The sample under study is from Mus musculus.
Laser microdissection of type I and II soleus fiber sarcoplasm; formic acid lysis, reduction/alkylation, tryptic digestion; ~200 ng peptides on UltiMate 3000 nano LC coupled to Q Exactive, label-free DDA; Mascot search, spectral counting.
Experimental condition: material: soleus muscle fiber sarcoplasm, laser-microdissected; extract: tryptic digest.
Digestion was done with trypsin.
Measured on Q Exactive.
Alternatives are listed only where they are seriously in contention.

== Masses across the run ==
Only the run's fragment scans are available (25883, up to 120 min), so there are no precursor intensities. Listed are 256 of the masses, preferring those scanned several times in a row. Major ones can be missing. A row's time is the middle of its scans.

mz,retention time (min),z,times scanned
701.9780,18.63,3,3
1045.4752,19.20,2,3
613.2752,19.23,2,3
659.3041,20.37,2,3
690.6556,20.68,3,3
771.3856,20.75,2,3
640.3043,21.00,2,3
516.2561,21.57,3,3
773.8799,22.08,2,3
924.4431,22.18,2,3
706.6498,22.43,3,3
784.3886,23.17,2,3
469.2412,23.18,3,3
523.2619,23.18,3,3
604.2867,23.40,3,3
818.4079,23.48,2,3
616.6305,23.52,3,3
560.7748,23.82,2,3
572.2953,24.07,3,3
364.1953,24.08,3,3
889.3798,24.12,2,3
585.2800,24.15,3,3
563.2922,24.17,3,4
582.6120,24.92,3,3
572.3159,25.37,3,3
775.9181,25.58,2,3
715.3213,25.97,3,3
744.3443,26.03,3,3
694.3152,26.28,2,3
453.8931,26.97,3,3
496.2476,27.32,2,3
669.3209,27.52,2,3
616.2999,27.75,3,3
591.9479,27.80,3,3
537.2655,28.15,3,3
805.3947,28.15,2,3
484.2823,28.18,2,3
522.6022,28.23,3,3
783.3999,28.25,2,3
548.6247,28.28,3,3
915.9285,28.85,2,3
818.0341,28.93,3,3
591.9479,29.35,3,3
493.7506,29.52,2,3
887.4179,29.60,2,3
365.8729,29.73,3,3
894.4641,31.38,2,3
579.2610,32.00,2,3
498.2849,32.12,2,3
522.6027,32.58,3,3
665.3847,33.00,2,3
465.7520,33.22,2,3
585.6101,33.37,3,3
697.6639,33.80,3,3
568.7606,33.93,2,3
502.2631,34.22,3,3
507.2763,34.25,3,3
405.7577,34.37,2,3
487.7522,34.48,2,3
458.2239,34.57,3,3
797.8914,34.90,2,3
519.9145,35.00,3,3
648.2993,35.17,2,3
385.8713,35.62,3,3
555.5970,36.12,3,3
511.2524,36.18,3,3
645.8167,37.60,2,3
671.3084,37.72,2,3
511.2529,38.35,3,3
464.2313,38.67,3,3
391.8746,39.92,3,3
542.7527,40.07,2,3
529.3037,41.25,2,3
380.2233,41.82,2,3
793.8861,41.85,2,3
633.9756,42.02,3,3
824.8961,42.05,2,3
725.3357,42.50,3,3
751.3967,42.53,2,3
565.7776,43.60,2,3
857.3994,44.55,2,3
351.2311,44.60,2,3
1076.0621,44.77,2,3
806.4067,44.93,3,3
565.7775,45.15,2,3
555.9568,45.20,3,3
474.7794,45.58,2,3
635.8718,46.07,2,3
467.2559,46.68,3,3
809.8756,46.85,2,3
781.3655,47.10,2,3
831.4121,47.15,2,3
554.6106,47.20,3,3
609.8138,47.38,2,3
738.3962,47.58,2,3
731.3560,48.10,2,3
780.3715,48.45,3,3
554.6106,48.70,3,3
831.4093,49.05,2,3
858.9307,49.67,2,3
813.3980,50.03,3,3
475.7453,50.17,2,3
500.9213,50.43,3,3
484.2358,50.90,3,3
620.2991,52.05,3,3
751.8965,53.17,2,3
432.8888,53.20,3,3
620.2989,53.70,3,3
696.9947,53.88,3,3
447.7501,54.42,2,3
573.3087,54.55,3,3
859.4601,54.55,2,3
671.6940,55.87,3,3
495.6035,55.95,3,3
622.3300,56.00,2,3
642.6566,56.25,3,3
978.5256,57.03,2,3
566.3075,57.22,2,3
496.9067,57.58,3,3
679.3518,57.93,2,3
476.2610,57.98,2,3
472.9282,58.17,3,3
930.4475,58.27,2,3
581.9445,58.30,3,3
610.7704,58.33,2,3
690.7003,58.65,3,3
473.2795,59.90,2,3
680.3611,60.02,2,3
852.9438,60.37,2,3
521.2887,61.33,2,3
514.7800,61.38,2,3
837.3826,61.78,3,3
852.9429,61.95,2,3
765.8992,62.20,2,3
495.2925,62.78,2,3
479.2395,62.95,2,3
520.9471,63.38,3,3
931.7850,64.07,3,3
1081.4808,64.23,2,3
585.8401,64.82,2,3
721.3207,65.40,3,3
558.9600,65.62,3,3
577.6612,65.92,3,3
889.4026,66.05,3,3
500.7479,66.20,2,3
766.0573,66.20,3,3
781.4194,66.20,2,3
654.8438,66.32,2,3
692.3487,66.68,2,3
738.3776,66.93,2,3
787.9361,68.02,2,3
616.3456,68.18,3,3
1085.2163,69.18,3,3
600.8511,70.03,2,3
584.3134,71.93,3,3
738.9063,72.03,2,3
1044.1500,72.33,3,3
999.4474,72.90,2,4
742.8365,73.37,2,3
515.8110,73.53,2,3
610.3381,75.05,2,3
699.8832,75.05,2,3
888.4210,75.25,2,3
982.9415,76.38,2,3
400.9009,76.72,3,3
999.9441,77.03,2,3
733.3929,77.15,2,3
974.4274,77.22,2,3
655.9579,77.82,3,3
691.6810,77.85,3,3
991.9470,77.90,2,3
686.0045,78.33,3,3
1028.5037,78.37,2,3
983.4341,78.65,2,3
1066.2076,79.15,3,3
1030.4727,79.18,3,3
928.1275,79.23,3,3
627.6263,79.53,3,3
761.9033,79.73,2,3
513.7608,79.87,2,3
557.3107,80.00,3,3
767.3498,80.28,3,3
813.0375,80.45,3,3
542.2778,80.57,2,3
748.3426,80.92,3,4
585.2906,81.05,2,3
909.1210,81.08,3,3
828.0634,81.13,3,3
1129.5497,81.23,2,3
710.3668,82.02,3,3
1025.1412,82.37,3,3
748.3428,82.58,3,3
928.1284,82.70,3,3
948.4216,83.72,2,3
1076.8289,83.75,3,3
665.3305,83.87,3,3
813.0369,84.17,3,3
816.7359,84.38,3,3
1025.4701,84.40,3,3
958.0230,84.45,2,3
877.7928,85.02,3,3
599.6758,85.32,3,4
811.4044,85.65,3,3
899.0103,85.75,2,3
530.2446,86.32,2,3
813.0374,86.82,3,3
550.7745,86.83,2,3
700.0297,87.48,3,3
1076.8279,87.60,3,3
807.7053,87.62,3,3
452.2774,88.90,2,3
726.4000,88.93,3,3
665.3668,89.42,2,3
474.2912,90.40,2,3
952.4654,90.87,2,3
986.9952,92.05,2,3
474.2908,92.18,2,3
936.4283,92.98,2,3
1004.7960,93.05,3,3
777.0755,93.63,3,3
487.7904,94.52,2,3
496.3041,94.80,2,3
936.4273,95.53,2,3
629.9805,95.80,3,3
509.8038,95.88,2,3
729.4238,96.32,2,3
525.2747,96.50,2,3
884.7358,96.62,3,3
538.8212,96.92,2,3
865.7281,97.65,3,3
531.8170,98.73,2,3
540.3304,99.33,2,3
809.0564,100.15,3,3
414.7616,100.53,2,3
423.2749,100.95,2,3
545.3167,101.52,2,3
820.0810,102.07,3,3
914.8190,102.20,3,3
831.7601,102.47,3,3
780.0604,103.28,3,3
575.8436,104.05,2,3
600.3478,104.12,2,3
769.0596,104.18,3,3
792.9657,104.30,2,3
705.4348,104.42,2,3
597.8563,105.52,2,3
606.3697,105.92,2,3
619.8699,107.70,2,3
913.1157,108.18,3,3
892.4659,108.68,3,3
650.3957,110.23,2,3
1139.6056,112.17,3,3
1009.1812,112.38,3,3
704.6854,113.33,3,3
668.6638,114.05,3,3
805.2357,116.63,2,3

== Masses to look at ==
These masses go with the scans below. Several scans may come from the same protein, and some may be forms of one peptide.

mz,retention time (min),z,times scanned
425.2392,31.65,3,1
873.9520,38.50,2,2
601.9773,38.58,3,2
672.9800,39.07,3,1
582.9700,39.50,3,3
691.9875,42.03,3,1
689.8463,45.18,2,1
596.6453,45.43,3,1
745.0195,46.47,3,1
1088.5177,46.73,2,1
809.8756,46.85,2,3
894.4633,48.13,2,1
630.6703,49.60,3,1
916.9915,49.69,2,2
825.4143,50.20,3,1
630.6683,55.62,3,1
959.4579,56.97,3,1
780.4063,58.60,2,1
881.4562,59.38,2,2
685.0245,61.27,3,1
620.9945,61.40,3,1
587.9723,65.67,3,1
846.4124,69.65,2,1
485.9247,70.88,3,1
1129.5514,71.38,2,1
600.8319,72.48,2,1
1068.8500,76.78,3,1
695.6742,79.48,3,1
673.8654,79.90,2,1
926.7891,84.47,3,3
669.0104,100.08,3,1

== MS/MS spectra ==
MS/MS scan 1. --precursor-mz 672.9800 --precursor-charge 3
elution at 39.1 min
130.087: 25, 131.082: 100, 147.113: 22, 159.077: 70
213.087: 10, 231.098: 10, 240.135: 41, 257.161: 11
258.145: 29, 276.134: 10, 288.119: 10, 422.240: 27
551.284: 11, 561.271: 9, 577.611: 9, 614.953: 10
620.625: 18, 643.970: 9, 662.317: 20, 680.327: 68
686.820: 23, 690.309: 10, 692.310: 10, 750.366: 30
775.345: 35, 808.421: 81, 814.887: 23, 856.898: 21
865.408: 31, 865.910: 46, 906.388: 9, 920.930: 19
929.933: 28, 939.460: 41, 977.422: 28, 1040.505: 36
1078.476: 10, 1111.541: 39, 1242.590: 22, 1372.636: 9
Putative peptide: SAETEKEMATMKEEFQK (very strong)
Assigned peaks:
y1-NH3: 130.087
a2: 131.082
y1: 147.113
b2: 159.077
internal-ET-H2O: 213.087
internal-ET: 231.098
y2-H2O: 257.161
y2-NH3: 258.145
internal-FQ: 276.134
b3: 288.119
y3: 422.240
y4: 551.284
y16 3+: 643.970
y5-H2O: 662.317
y5: 680.327
y12 2+: 750.366
b7: 775.345
y6: 808.421
y13 2+: 814.887
y14-NH3 2+: 856.898
y14 2+: 865.408
y14 2+ isotope: 865.910
b8: 906.388
y15-H2O 2+: 920.930
y15 2+: 929.933
y7: 939.460
b9: 977.422
y8: 1040.505
b10: 1078.476
y9: 1111.541
y10: 1242.590

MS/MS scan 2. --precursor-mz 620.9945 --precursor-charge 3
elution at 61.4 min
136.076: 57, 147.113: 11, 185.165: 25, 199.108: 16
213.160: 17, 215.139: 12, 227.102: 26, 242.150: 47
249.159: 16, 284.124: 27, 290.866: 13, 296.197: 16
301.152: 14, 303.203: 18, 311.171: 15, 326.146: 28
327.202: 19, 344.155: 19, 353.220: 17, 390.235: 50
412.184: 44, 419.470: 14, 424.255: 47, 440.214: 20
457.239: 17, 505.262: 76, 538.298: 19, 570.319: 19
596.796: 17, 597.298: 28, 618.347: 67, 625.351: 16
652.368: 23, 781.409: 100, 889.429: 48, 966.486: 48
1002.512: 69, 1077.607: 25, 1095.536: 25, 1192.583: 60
Putative peptide: VLNASAIPEGQYIDSK(fo)K (strong)
Assigned peaks:
Y immonium: 136.076
y1: 147.113
a2: 185.165
internal-PE-CO: 199.108
b2: 213.160
internal-PE: 227.102
internal-PEG: 284.124
y2: 303.203
b3: 327.202
internal-NASA: 344.155
y3: 390.235
internal-PEGQ: 412.184
y4: 505.262
b6-H2O: 538.298
y10 2+: 596.796
y5: 618.347
b7-NH3: 652.368
y6: 781.409
y8: 966.486
y9: 1095.536
y10: 1192.583

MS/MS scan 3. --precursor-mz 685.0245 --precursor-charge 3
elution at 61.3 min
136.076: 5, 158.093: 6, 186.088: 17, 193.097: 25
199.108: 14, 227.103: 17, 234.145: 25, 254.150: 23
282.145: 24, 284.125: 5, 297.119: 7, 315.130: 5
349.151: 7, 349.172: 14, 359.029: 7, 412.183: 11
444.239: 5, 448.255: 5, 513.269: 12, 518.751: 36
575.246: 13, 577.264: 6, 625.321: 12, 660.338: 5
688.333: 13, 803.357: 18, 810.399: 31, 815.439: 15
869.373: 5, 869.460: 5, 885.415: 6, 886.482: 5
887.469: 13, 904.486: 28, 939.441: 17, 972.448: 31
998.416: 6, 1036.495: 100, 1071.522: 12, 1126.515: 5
Putative peptide: (cam)-YKVLNASAIPEGQYIDSK (very weak)
Assigned peaks:
Y immonium: 136.076
internal-NA-CO: 158.093
internal-NA: 186.088
a1: 193.097
internal-PE-CO: 199.108
internal-PE: 227.103
y2: 234.145
internal-PEG: 284.125
internal-EGQ-H2O: 297.119
internal-EGQ: 315.130
internal-GQY: 349.151
y3: 349.172
internal-PEGQ: 412.183
b3: 448.255
y9 2+: 518.751
internal-PEGQY: 575.246
y5: 625.321
internal-PEGQYI: 688.333
y7: 810.399
b7-H2O: 815.439
b8-H2O: 886.482
b8-NH3: 887.469
b8: 904.486
y8: 939.441
y9: 1036.495

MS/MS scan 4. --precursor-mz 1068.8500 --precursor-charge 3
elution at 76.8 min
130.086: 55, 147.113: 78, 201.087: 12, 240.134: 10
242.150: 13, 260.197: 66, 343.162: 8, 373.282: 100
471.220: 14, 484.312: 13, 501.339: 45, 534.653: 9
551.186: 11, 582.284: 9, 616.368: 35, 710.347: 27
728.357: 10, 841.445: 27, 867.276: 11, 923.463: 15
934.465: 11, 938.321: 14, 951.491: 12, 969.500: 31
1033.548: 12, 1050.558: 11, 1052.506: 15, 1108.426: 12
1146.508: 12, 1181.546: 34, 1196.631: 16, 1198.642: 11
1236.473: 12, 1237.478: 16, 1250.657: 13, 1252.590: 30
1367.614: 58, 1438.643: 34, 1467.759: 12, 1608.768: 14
Putative peptide: EKNDLQLQVQAEAEGLADAEERC(triox)DQLIK (strong)
Assigned peaks:
y1-NH3: 130.086
y1: 147.113
internal-AE: 201.087
b2-H2O: 240.134
internal-LQ: 242.150
y2: 260.197
internal-NDL: 343.162
y3: 373.282
internal-NDLQ: 471.220
y4-NH3: 484.312
y4: 501.339
internal-RC(triox)DQ: 551.186
b5-H2O: 582.284
y5: 616.368
b6-H2O: 710.347
b6: 728.357
b7: 841.445
y7: 923.463
b8-H2O: 951.491
b8: 969.500
b9-H2O: 1050.558
y8: 1052.506
y9: 1181.546
b10: 1196.631
y10: 1252.590
y11: 1367.614
y12: 1438.643
b13: 1467.759
y14: 1608.768

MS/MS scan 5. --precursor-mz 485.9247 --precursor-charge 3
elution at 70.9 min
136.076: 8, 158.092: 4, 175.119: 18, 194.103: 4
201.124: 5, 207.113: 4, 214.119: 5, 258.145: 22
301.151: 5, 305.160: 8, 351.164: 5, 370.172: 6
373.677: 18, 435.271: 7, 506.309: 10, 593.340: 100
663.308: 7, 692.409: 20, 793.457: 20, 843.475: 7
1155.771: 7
Putative peptide: (fo)-KGSSFQTVSALFR (moderate); else K(fo)GSSFQTVSALFR (very weak)
The doubt is over which residue is modified.
Assigned peaks (top candidate):
y1-NH3: 158.092
y1: 175.119
internal-TV: 201.124
b2: 214.119
internal-VSA: 258.145
b3: 301.151
y2-NH3: 305.160
b4-H2O: 370.172
b7-H2O 2+: 373.677
y3: 435.271
y4: 506.309
y5: 593.340
b6: 663.308
y6: 692.409
y7: 793.457

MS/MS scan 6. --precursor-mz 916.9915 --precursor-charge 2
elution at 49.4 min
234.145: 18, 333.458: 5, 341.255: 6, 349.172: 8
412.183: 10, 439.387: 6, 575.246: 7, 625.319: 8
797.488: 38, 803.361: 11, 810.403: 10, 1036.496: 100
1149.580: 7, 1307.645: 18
Putative peptide: KVLNASAIPEGQYIDSK (very strong)
Assigned peaks:
y2: 234.145
b3: 341.255
y3: 349.172
internal-PEGQ: 412.183
internal-PEGQY: 575.246
y5: 625.319
b8: 797.488
y7: 810.403
y9: 1036.496
y10: 1149.580
y12: 1307.645

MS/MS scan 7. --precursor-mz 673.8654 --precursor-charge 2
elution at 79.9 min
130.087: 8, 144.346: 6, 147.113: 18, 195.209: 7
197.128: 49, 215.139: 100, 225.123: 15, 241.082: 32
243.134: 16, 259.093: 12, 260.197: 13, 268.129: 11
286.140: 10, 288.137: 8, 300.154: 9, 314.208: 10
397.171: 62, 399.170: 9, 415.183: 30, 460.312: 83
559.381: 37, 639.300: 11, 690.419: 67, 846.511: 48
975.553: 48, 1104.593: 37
Putative peptide: ELEEK(fo)MVSLLK (strong)
Assigned peaks:
y1-NH3: 130.087
y1: 147.113
a2: 215.139
b2-H2O: 225.123
internal-EE-H2O: 241.082
b2: 243.134
internal-EE: 259.093
y2: 260.197
internal-EK(fo)-H2O: 268.129
internal-EK(fo): 286.140
internal-K(fo)M: 288.137
internal-SLL: 314.208
internal-EEK(fo)-H2O: 397.171
internal-EEK(fo): 415.183
y4: 460.312
y5: 559.381
b5-H2O: 639.300
y6: 690.419
y7: 846.511
y8: 975.553
y9: 1104.593

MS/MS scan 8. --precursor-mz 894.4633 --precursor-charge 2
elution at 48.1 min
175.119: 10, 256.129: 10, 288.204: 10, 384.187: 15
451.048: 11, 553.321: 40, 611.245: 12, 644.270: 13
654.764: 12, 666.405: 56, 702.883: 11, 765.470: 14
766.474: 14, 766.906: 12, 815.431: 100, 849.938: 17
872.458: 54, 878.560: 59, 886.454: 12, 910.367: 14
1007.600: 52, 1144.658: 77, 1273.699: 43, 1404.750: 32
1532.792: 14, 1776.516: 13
Putative peptide: (cam)-TPGAMEHELVLHQLR (strong)
Assigned peaks:
y1: 175.119
b2: 256.129
y2: 288.204
b4: 384.187
y4: 553.321
b6: 644.270
y5: 666.405
y6: 765.470
y13 2+: 766.906
y14 2+: 815.431
y7: 878.560
b8: 910.367
y8: 1007.600
y9: 1144.658
y10: 1273.699
y11: 1404.750
y13: 1532.792

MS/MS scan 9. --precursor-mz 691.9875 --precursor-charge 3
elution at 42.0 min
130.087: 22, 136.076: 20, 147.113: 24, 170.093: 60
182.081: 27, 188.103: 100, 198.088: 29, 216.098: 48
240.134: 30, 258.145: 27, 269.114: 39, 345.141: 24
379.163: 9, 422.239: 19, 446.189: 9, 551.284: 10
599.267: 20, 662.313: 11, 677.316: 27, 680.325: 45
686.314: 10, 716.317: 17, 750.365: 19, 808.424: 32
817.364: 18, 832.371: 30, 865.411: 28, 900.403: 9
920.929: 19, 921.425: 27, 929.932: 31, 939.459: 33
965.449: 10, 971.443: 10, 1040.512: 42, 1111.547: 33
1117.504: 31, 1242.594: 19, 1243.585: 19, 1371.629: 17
Relative to scan 1, this peptide measures about 57.02 Da heavier. The peaks in common include scan 1's y6, y7, y8, y9, y10, y12 2+, y14 2+ and y15 2+. Moved by the same mass: scan 1's b2 to 216.098, b3 to 345.141, b7 to 832.371.
Putative peptide: (cam)-SAETEKEMATMKEEFQK (strong)
Assigned peaks:
y1-NH3: 130.087
y1: 147.113
a2: 188.103
b2-H2O: 198.088
b2: 216.098
y2-NH3: 258.145
b3: 345.141
y3: 422.239
b4: 446.189
y4: 551.284
y5-H2O: 662.313
y11-H2O 2+: 677.316
y5: 680.325
y11 2+: 686.314
y12 2+: 750.365
y6: 808.424
b7: 832.371
y14 2+: 865.411
b15 2+: 900.403
y15-H2O 2+: 920.929
y15-NH3 2+: 921.425
y15 2+: 929.932
y7: 939.459
y16 2+: 965.449
y8: 1040.512
y9: 1111.547
y10: 1242.594
y11: 1371.629

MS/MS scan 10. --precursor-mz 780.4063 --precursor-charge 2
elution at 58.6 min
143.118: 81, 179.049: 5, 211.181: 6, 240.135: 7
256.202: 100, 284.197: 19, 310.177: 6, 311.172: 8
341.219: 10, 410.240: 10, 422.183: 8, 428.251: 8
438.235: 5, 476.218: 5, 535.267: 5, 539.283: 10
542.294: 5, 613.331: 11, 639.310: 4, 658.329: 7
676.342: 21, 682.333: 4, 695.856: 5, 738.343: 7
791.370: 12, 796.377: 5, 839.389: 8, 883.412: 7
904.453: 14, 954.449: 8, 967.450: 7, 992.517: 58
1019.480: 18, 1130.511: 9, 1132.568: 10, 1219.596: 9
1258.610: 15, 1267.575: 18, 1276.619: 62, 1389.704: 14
Putative peptide: (cam)-LLGSIDIDHTQYK (strong)
Assigned peaks:
a1: 143.118
a2: 256.202
b2: 284.197
y2: 310.177
b3: 341.219
b4-H2O: 410.240
b4: 428.251
y3: 438.235
y4: 539.283
y5-H2O: 658.329
y5: 676.342
y6: 791.370
y7: 904.453
y8: 1019.480
y9: 1132.568
y10: 1219.596
y11-H2O: 1258.610
y11: 1276.619
y12: 1389.704

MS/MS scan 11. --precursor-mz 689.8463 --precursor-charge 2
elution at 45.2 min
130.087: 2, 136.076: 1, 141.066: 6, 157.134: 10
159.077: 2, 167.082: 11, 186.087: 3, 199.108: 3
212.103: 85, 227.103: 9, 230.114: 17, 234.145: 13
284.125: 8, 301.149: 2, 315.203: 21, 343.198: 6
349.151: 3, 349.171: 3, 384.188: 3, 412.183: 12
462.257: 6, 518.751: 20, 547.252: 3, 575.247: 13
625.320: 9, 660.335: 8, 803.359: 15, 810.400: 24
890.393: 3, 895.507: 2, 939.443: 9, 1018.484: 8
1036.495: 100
Compared with scan 6, the neutral mass is about 454.29 Da lighter. Shared peaks include scan 6's y2, y3, y5, y7 and y9. Moved by the same mass: that scan's b8 to 343.198 (b4 here).
Putative peptide: ASAIPEGQYIDSK (very strong)
Assigned peaks:
y1-NH3: 130.087
Y immonium: 136.076
b2-H2O: 141.066
b2: 159.077
internal-GQ: 186.087
internal-PE-CO: 199.108
b3-H2O: 212.103
internal-PE: 227.103
b3: 230.114
y2: 234.145
internal-PEG: 284.125
a4: 315.203
b4: 343.198
internal-GQY: 349.151
y3: 349.171
internal-PEGQ: 412.183
y4: 462.257
y9 2+: 518.751
internal-PEGQY: 575.247
y5: 625.320
y7: 810.400
y8: 939.443
y9-H2O: 1018.484
y9: 1036.495

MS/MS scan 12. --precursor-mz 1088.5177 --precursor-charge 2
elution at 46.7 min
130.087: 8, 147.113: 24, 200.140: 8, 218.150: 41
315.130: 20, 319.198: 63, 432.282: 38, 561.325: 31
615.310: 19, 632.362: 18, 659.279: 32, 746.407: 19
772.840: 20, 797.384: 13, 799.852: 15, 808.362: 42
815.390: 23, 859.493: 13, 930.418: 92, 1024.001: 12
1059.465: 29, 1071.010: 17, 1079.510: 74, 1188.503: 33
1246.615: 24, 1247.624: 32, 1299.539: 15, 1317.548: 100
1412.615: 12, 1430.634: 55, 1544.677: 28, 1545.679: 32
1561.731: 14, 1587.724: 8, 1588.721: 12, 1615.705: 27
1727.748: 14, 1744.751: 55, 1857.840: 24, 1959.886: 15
Putative peptide: EVTERAEDEEEINAELTAK (very strong)
Assigned peaks:
y1-NH3: 130.087
y1: 147.113
y2-H2O: 200.140
y2: 218.150
internal-NAE: 315.130
y3: 319.198
y4: 432.282
y5: 561.325
b5: 615.310
y6: 632.362
b11 2+: 659.279
y7: 746.407
b13 2+: 772.840
b7-H2O: 797.384
b14-NH3 2+: 799.852
b14 2+: 808.362
b7: 815.390
y8: 859.493
b8: 930.418
y18 2+: 1024.001
b9: 1059.465
parent-H2O 2+: 1079.510
b10: 1188.503
y11: 1246.615
y11 isotope: 1247.624
b11-H2O: 1299.539
b11: 1317.548
b12-H2O: 1412.615
b12: 1430.634
b13: 1544.677
b13 isotope: 1545.679
y14: 1561.731
a14: 1587.724
a14 isotope: 1588.721
b14: 1615.705
b15: 1744.751
b16: 1857.840

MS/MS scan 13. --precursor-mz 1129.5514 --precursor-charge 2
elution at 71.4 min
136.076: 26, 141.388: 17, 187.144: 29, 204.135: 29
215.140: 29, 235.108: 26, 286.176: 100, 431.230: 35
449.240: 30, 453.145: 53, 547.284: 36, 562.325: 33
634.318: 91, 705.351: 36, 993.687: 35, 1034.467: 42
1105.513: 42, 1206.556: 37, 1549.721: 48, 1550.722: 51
Putative peptide: unassigned

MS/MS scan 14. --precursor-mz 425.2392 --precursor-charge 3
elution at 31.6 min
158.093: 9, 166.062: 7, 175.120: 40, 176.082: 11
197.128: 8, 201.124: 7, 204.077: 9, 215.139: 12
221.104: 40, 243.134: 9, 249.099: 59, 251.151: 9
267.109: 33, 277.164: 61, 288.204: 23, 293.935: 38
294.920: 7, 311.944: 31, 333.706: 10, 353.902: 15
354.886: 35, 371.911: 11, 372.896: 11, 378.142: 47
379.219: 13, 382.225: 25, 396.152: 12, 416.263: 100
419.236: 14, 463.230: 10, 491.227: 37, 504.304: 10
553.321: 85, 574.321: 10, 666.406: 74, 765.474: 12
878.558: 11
Relative to scan 8, this peptide measures about 514.22 Da lighter. Recurring here: scan 8's y1, y2, y4, y5, y6 and y7. Shifted by that mass: scan 8's b8 to 396.152 (b3 here).
Putative peptide: EHELVLHQLR (very strong)
Assigned peaks:
y1-NH3: 158.093
y1: 175.120
internal-EL-CO: 215.139
internal-EL: 243.134
b2-H2O: 249.099
internal-LH: 251.151
b2: 267.109
y4 2+: 277.164
y2: 288.204
y5 2+: 333.706
b3-H2O: 378.142
y9 3+: 382.225
b3: 396.152
y3: 416.263
parent-H2O 3+: 419.236
b4-H2O: 491.227
y8 2+: 504.304
y4: 553.321
y5: 666.406
y6: 765.474
y7: 878.558

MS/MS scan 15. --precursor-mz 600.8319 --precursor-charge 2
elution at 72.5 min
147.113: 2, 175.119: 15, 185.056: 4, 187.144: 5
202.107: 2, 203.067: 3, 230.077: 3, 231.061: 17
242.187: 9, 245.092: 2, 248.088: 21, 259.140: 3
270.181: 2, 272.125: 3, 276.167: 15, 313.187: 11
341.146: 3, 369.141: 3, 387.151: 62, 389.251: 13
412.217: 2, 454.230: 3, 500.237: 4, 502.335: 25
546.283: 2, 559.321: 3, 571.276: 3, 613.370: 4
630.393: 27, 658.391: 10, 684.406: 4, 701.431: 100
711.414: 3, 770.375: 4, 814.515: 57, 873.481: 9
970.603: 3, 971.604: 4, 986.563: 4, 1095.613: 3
Putative peptide: DDK(fo)LAQLITR (strong)
Assigned peaks:
y1: 175.119
a2: 203.067
b2: 231.061
internal-K(fo)L-CO: 242.187
y2-NH3: 259.140
internal-K(fo)L: 270.181
internal-DK(fo): 272.125
y2: 276.167
internal-LAQ: 313.187
b3-H2O: 369.141
b3: 387.151
y3: 389.251
b4: 500.237
y4: 502.335
b5: 571.276
y5-NH3: 613.370
y5: 630.393
y6-NH3: 684.406
y6: 701.431
y7: 814.515
y8: 970.603
y8 isotope: 971.604

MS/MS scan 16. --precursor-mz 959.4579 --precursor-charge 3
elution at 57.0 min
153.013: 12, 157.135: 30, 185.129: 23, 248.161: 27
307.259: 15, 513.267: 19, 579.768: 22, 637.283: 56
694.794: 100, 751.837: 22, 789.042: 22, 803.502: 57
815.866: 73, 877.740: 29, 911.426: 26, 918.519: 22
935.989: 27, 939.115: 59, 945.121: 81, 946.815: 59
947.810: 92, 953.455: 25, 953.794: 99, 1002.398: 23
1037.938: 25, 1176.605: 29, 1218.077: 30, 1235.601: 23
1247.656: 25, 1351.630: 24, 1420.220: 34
Putative peptide: ALQEAHQQTLDDLQAEEDKVNTLTK plus a calcium ion in place of two protons (+37.947 Da), site not determined (weak)
Assigned peaks:
a2: 157.135
b2: 185.129
y2: 248.161
b5: 513.267
b11 2+: 637.283
b12 2+: 694.794
y7: 803.502
y8: 918.519
parent-H2O 3+: 953.455
parent-NH3 3+: 953.794
y10: 1176.605
y21 2+: 1218.077
y11: 1247.656

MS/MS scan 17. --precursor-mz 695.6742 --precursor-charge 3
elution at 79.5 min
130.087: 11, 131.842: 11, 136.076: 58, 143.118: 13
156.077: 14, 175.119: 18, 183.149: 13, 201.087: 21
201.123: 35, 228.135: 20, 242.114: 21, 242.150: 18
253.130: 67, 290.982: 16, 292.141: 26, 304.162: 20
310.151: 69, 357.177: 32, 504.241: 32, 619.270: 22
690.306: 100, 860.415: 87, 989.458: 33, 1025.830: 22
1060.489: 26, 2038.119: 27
Putative peptide: DLQLQVQAEAEGLADAEER (very strong)
Assigned peaks:
y1: 175.119
internal-AE: 201.087
a2: 201.123
internal-QV: 228.135
internal-LQ: 242.150
y2: 304.162
b3: 357.177
y4: 504.241
y5: 619.270
y6: 690.306
y8: 860.415
y9: 989.458
y10: 1060.489

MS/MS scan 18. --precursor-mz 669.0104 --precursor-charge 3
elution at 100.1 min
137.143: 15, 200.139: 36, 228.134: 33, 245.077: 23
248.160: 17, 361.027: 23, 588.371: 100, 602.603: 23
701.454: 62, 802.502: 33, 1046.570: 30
Putative peptide: NLTEEMAGLDETIAK(fo)LTK (weak)
Assigned peaks:
a2: 200.139
b2: 228.134
internal-DE: 245.077
y2: 248.160
y5: 588.371
y6: 701.454
y7: 802.502
y9: 1046.570

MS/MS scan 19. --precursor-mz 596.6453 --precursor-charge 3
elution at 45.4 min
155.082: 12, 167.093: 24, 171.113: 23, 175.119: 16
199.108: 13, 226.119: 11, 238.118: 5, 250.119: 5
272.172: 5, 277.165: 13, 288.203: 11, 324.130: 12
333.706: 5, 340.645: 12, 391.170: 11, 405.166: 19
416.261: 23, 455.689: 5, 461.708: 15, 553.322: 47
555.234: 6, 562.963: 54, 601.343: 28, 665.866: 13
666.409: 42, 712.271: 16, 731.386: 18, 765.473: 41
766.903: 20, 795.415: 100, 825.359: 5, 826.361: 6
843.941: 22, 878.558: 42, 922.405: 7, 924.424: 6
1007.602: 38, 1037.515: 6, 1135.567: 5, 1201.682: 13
The same neutral mass as scan 8, in a different charge state, but 3 min earlier. A modification may sit on another residue here, which would move the fragments between the two sites. The peaks in common include that scan's y1, y2, y4, y5, y6, y7 and y8.
Putative peptide: TPGAMEH(cam)ELVLHQLR (strong)
Assigned peaks:
internal-PG: 155.082
a2: 171.113
y1: 175.119
b2: 199.108
internal-PGA: 226.119
b3-H2O: 238.118
y4 2+: 277.165
y2: 288.203
internal-EH(cam): 324.130
y5 2+: 333.706
b7 2+: 391.170
y3: 416.261
b8 2+: 455.689
y4: 553.322
y14 3+: 562.963
y9 2+: 601.343
y10 2+: 665.866
y5: 666.409
y11 2+: 731.386
y6: 765.473
y12 2+: 766.903
y13 2+: 795.415
y14 2+: 843.941
y7: 878.558
y8: 1007.602
y9: 1201.682

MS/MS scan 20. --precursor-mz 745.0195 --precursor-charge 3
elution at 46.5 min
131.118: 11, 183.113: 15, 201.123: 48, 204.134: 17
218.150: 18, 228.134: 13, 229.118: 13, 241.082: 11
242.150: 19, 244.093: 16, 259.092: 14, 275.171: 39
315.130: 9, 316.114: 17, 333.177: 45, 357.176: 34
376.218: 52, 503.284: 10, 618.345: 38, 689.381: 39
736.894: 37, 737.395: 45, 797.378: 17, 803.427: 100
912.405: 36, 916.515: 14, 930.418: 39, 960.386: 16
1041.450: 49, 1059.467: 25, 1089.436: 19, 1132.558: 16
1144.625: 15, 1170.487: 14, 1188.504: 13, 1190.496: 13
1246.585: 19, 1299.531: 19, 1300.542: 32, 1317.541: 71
Putative peptide: unknown

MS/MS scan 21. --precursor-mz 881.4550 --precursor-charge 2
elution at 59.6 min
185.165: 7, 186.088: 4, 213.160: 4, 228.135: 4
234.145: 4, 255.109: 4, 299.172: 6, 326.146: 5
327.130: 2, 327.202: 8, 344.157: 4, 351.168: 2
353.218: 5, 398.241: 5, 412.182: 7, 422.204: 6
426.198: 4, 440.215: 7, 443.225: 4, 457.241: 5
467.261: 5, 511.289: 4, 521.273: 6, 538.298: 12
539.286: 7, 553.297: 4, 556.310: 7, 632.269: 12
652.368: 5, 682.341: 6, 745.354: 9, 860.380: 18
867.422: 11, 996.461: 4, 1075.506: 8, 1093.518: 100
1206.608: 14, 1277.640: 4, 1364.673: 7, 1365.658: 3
Relative to scan 2, this peptide measures about 99.07 Da lighter. Shared peaks include scan 2's b2 and b3. Moved by the same mass: that scan's y6 to 682.341 (y5 here), y8 to 867.422 (y7 here), y9 to 996.461 (y8 here), y10 to 1093.518 (y9 here).
Putative peptide: VLNASAIPEGQYID(cam)SK (moderate)
Assigned peaks:
a2: 185.165
internal-NA: 186.088
b2: 213.160
internal-LN: 228.135
y2: 234.145
internal-LNA: 299.172
b3: 327.202
internal-NASA: 344.157
b4: 398.241
internal-PEGQ: 412.182
b5-H2O: 467.261
b6-H2O: 538.298
b6-NH3: 539.286
b6: 556.310
b7-NH3: 652.368
y5: 682.341
y7: 867.422
y8: 996.461
y9-H2O: 1075.506
y9: 1093.518
y10: 1206.608
y11: 1277.640
y12: 1364.673

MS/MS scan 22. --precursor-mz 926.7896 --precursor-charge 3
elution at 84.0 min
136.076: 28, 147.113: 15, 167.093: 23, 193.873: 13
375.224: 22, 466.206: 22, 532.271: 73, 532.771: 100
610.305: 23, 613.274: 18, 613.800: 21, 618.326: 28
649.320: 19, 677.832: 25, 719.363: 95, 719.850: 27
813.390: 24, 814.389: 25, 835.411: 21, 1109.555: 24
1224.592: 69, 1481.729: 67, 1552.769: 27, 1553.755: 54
Putative peptide: AEAH(cam)FSLIHYAGTVDYNITGWLDK (very weak); else (cam)-AEAHFSLIHYAGTVDYNITGWLDK (very weak); else AE(cam)AHFSLIHYAGTVDYNITGWLDK (very weak)
The doubt is over which residue is modified.
Assigned peaks (top candidate):
Y immonium: 136.076
y1: 147.113
y3: 375.224
b4: 466.206
b9 2+: 532.271
b5: 613.274
b10 2+: 613.800
y5: 618.326
b11 2+: 649.320
b12 2+: 677.832
b7: 813.390
b7 isotope: 814.389
b15 2+: 835.411
y9: 1109.555
y10: 1224.592
y13: 1481.729
y14: 1552.769

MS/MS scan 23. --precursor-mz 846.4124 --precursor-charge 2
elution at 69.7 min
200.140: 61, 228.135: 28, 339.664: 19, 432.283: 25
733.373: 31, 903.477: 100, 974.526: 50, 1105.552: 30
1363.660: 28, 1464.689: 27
Putative peptide: NLTEEMAGLDE(cam)TIAK (weak); else NLTEEMAGLD(cam)ETIAK (very weak)
The doubt is over which residue is modified.
Assigned peaks (top candidate):
a2: 200.140
b2: 228.135
y4: 432.283
y6: 733.373
y8: 903.477
y9: 974.526
y10: 1105.552
y12: 1363.660
y13: 1464.689

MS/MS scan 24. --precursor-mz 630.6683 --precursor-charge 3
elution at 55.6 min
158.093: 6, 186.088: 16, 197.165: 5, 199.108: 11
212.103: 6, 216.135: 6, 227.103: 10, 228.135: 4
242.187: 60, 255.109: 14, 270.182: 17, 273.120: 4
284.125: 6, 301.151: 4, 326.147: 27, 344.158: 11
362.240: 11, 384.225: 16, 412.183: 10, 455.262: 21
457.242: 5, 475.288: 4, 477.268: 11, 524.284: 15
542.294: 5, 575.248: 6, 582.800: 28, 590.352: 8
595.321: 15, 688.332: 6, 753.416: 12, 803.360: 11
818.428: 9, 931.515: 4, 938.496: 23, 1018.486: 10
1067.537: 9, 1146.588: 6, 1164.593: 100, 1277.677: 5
Putative peptide: (cam)-VLNASAIPEGQYIDSKK (moderate)
Assigned peaks:
internal-NA-CO: 158.093
internal-NA: 186.088
internal-PE-CO: 199.108
internal-SK: 216.135
internal-PE: 227.103
internal-LN: 228.135
a2: 242.187
internal-NAS-H2O: 255.109
b2: 270.182
internal-NAS: 273.120
internal-PEG: 284.125
internal-NASA: 344.158
y3: 362.240
b3: 384.225
internal-PEGQ: 412.183
b4: 455.262
y4: 477.268
b5-H2O: 524.284
b5: 542.294
internal-PEGQY: 575.248
y10 2+: 582.800
y5: 590.352
b6-H2O: 595.321
internal-PEGQYI: 688.332
y6: 753.416
y8: 938.496
y9: 1067.537
y10-H2O: 1146.588
y10: 1164.593
y11: 1277.677

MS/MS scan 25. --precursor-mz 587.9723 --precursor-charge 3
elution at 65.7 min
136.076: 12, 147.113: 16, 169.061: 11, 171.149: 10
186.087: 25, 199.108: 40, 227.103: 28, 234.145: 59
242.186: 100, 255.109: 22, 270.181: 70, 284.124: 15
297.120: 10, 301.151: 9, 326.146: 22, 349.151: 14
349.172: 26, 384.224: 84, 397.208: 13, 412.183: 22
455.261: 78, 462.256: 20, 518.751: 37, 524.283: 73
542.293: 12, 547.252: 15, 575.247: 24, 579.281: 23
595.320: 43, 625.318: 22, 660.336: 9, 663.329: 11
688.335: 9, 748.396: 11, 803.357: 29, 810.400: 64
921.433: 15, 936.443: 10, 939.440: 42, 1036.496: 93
Relative to scan 6, the neutral mass is about 71.07 Da lighter. Recurring here: that scan's y2, y3, y5, y7 and y9. Moved by the same mass: that scan's b3 to 270.181 (b2 here).
Putative peptide: (cam)-VLNASAIPEGQYIDSK (moderate)
Assigned peaks:
Y immonium: 136.076
y1: 147.113
internal-NA: 186.087
internal-PE-CO: 199.108
internal-PE: 227.103
y2: 234.145
a2: 242.186
b2: 270.181
internal-PEG: 284.124
internal-GQY: 349.151
y3: 349.172
b3: 384.224
internal-IPEG: 397.208
internal-PEGQ: 412.183
b4: 455.261
y4: 462.256
y9 2+: 518.751
b5-H2O: 524.283
b5: 542.293
internal-PEGQY: 575.247
b6-H2O: 595.320
y5: 625.318
internal-PEGQYI: 688.335
y7: 810.400
y8-H2O: 921.433
y8: 939.440
y9: 1036.496

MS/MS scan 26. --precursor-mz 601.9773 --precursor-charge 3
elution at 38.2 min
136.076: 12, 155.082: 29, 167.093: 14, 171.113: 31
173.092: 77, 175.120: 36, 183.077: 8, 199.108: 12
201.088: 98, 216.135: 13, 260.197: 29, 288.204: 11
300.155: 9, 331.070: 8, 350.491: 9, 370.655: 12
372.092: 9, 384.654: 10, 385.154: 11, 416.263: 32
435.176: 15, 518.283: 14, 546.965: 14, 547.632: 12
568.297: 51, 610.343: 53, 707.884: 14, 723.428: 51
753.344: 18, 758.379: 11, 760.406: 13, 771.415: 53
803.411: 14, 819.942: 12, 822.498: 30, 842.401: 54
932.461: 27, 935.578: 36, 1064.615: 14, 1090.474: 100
Against scan 19, the neutral mass is about 16.00 Da heavier. Recurring here: that scan's b2, y1, y2 and y3. Moved by the same mass, divided by the ion's charge: that scan's y13 2+ to 803.411, y14 3+ to 568.297.
Putative peptide: TPGAM(ox)EHELVLH(cam)QLR (moderate); else TPGAMEH(ox)ELVLH(cam)QLR (very weak)
The doubt is over which residue is modified.
Assigned peaks (top candidate):
a2: 171.113
y1: 175.120
b2: 199.108
y2: 288.204
b7 2+: 370.655
y3: 416.263
b8 2+: 435.176
y14 3+: 568.297
y4: 610.343
y5: 723.428
y13-CH4SO 2+: 771.415
y13 2+: 803.411
y6: 822.498
y7: 935.578
y8: 1064.615

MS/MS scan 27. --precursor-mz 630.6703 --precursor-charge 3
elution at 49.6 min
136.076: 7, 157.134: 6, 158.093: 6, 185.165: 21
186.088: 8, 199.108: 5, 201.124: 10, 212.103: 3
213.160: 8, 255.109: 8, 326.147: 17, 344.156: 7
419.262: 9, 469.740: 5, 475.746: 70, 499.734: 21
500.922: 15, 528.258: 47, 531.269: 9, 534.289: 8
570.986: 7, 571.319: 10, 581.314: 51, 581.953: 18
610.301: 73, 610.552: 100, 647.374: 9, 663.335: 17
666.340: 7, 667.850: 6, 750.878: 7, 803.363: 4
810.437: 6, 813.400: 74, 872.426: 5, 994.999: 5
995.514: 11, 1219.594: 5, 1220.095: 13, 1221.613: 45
Compared with scan 2, the neutral mass is about 29.03 Da heavier. Recurring here: scan 2's b2. Shifted by that mass: scan 2's y3 to 419.262, y4 to 534.289, y5 to 647.374, y6 to 810.437, y8 to 995.514.
Putative peptide: VLNASAIPEGQYIDSK(cam)K (weak); else VLNASAIPEGQYIDSKK(cam) (very weak)
The doubt is over which residue is modified.
Assigned peaks (top candidate):
Y immonium: 136.076
a2: 185.165
b2: 213.160
y3: 419.262
y4: 534.289
y5: 647.374
y11 2+: 667.850
y6: 810.437
y8: 995.514
y10: 1221.613

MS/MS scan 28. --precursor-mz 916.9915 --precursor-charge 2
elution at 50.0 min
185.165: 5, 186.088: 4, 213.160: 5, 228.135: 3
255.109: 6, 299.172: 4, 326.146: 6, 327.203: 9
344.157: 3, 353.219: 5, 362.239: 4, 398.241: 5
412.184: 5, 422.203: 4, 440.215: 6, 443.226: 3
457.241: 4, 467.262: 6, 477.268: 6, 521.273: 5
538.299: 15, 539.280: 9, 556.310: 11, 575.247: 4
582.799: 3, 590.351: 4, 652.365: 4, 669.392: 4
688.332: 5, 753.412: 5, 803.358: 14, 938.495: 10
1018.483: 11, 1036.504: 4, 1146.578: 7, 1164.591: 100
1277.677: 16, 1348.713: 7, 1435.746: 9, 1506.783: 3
Relative to scan 2, this peptide measures about 27.99 Da lighter. Shared peaks include that scan's b2 and b3. Shifted by that mass: that scan's y3 to 362.239, y4 to 477.268, y5 to 590.351, y6 to 753.412, y8 to 938.495.
Putative peptide: VLNASAIPEGQYIDSKK (very strong)
Assigned peaks:
a2: 185.165
internal-NA: 186.088
b2: 213.160
internal-LN: 228.135
internal-LNA: 299.172
b3: 327.203
internal-NASA: 344.157
y3: 362.239
b4: 398.241
internal-PEGQ: 412.184
b5-H2O: 467.262
y4: 477.268
b6-H2O: 538.299
b6-NH3: 539.280
b6: 556.310
internal-PEGQY: 575.247
y10 2+: 582.799
y5: 590.351
b7-NH3: 652.365
b7: 669.392
internal-PEGQYI: 688.332
y6: 753.412
y8: 938.495
y10-H2O: 1146.578
y10: 1164.591
y11: 1277.677
y12: 1348.713
y13: 1435.746
y14: 1506.783

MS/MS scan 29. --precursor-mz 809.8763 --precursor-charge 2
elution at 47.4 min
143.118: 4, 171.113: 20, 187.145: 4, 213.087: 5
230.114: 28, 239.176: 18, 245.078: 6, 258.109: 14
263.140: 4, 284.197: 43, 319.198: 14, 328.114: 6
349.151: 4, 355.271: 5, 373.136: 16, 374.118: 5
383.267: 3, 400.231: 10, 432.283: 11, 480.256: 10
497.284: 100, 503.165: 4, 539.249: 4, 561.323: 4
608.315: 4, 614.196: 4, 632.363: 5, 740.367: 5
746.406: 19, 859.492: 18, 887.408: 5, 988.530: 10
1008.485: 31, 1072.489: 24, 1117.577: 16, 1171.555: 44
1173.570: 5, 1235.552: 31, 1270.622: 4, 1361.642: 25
Compared with scan 12, the neutral mass is about 557.28 Da lighter. Recurring here: that scan's y3, y4, y5, y6, y7 and y8. Shifted by that mass: that scan's b7 to 258.109 (b2 here), b8 to 373.136 (b3 here).
Putative peptide: (cam)-AEDEEEINAELTAK (weak); else AE(cam)DEEEINAELTAK (very weak)
The doubt is over which residue is modified.
Assigned peaks (top candidate):
a2: 230.114
b2: 258.109
y3: 319.198
b3: 373.136
internal-EDE: 374.118
y4: 432.283
internal-EDEE: 503.165
y5: 561.323
y6: 632.363
y7: 746.406
y8: 859.492
y9: 988.530
y10: 1117.577
y12: 1361.642

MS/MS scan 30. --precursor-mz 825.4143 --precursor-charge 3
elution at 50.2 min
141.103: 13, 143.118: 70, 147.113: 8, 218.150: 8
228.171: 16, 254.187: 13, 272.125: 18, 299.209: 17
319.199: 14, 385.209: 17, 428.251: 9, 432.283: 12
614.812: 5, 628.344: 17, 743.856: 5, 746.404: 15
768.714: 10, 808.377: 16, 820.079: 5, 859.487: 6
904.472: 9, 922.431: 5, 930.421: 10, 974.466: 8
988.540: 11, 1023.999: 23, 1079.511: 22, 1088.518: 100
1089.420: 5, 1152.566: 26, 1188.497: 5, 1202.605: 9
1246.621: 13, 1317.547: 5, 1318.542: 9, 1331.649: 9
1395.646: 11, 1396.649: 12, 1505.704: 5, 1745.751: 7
Relative to scan 12, the neutral mass is about 298.20 Da heavier. Shared peaks include scan 12's y1, y2, y3, y4, y7, y8, y11 and y18 2+. Moved by the same mass, divided by the ion's charge: that scan's b11 2+ to 808.377 (b13 2+ here).
Putative peptide: (cam)-IKEVTERAEDEEEINAELTAK (moderate)
Assigned peaks:
b2-H2O 2+: 141.103
a1: 143.118
y1: 147.113
y2: 218.150
b2: 299.209
y3: 319.199
b3: 428.251
y4: 432.283
b10 2+: 614.812
b12 2+: 743.856
y7: 746.404
y20 3+: 768.714
b13 2+: 808.377
y8: 859.487
y17 2+: 974.466
y9: 988.540
y18 2+: 1023.999
y19-H2O 2+: 1079.511
y19 2+: 1088.518
y20 2+: 1152.566
y11: 1246.621

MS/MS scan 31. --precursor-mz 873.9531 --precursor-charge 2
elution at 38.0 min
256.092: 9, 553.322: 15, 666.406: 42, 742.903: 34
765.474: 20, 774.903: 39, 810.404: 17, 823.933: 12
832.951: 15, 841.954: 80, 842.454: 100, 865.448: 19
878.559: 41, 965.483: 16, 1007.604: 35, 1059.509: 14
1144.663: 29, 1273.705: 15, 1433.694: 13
Against scan 8, this peptide measures about 41.02 Da lighter. The peaks in common include that scan's y4, y5, y6, y7, y8, y9 and y10.
Putative peptide: TPGAM(ox)EHELVLHQLR (very strong)
Assigned peaks:
y4: 553.322
y5: 666.406
y13-CH4SO 2+: 742.903
y6: 765.474
y13 2+: 774.903
parent-CH4SO 2+: 841.954
parent-CH4SO 2+ isotope: 842.454
parent-NH3 2+: 865.448
y7: 878.559
y8: 1007.604
y9: 1144.663
y10: 1273.705

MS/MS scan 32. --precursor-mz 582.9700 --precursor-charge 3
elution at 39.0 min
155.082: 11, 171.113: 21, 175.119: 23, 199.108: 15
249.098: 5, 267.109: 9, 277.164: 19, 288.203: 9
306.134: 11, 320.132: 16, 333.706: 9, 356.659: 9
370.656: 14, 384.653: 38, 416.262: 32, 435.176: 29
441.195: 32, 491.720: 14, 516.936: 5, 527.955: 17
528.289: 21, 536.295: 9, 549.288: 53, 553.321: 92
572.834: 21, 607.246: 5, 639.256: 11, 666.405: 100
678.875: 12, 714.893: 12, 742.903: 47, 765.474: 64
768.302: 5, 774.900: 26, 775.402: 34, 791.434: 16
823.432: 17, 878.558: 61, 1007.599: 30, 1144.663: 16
The same neutral mass as scan 31, in a different charge state. Shared peaks include scan 31's y4, y5, y6, y7, y8, y9 and y13 2+.
Putative peptide: TPGAM(ox)EHELVLHQLR (very strong)
Assigned peaks:
internal-PG: 155.082
a2: 171.113
y1: 175.119
b2: 199.108
internal-EH-H2O: 249.098
internal-EH: 267.109
y4 2+: 277.164
y2: 288.203
y5 2+: 333.706
b7 2+: 370.656
y3: 416.262
b8 2+: 435.176
b9 2+: 491.720
y13 3+: 516.936
y4-NH3: 536.295
y14 3+: 549.288
y4: 553.321
y9 2+: 572.834
internal-PGAM(ox)EH: 639.256
y5: 666.405
y13-CH4SO 2+: 742.903
y6: 765.474
y13 2+: 774.900
y13 2+ isotope: 775.402
y14-CH4SO 2+: 791.434
y14 2+: 823.432
y7: 878.558
y8: 1007.599
y9: 1144.663

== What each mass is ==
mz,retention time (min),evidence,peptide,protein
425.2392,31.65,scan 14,EHELVLHQLR,Myh2 (or a close relative)
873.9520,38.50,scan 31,TPGAM(ox)EHELVLHQLR,Myh2 (or a close relative)
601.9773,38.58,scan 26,TPGAM(ox)EHELVLH(cam)QLR (site uncertain),Myh2 (or a close relative)
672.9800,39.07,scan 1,SAETEKEMATMKEEFQK,Myh2 (or a close relative)
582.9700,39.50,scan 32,TPGAM(ox)EHELVLHQLR,Myh2 (or a close relative)
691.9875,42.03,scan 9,(cam)-SAETEKEMATMKEEFQK,Myh2 (or a close relative)
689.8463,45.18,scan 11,ASAIPEGQYIDSK,Myh2
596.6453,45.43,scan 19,TPGAMEH(cam)ELVLHQLR,Myh2 (or a close relative)
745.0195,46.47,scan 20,unassigned,-
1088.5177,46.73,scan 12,EVTERAEDEEEINAELTAK,Myh2 (or a close relative)
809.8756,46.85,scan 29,(cam)-AEDEEEINAELTAK (uncertain),"Myh2 (or a close relative), if the peptide is right"
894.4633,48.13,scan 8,(cam)-TPGAMEHELVLHQLR,Myh2 (or a close relative)
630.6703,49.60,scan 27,VLNASAIPEGQYIDSK(cam)K (uncertain),"Myh2, if the peptide is right"
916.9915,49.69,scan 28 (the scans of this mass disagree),VLNASAIPEGQYIDSKK,Myh2
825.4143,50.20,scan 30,(cam)-IKEVTERAEDEEEINAELTAK (uncertain),"Myh2 (or a close relative), if the peptide is right"
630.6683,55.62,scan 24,(cam)-VLNASAIPEGQYIDSKK (uncertain),"Myh2, if the peptide is right"
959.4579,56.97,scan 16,"ALQEAHQQTLDDLQAEEDKVNTLTK, carrying a calcium ion in place of two protons (+37.947 Da) at an undetermined site (only a guess)","Myh2 (or a close relative), if the peptide is right"
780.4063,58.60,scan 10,(cam)-LLGSIDIDHTQYK,Myh2 (or a close relative)
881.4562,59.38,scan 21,VLNASAIPEGQYID(cam)SK (uncertain),"Myh2, if the peptide is right"
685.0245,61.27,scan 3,(cam)-YKVLNASAIPEGQYIDSK (only a guess),"Myh2, if the peptide is right"
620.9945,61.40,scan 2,VLNASAIPEGQYIDSK(fo)K,Myh2
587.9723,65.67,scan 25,(cam)-VLNASAIPEGQYIDSK (uncertain),"Myh2, if the peptide is right"
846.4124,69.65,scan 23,NLTEEMAGLDE(cam)TIAK (only a guess),"Myh2 (or a close relative), if the peptide is right"
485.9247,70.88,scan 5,(fo)-KGSSFQTVSALFR (site uncertain),Myh2 (or a close relative)
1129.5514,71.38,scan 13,unassigned,-
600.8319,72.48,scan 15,DDK(fo)LAQLITR,Myh2 (or a close relative)
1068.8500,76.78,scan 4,EKNDLQLQVQAEAEGLADAEERC(triox)DQLIK,Myh2
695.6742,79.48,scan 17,DLQLQVQAEAEGLADAEER,Myh2
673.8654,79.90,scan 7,ELEEK(fo)MVSLLK,Myh2
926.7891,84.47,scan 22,AEAH(cam)FSLIHYAGTVDYNITGWLDK (only a guess),"Myh2, if the peptide is right"
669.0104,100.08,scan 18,NLTEEMAGLDETIAK(fo)LTK (only a guess),"Myh2 (or a close relative), if the peptide is right"

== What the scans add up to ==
- Scans 1, 2, 4, 5, 6, 7, 8, 9, 10, 11, 12, 14, 15, 17, 19, 26, 28, 31 and 32: 13 peptides of Myosin-2 (Myh2, G3UW82). These scans cover residues 647-659, 687-701, 730-747, 752-764, 785-794, 849-865, 879-917 and 928-946 of its 1942 residues. 7 of the peptides could also come from a close relative. Scans 3, 16, 18, 21, 22, 23, 24, 25, 27, 29 and 30 may belong here too.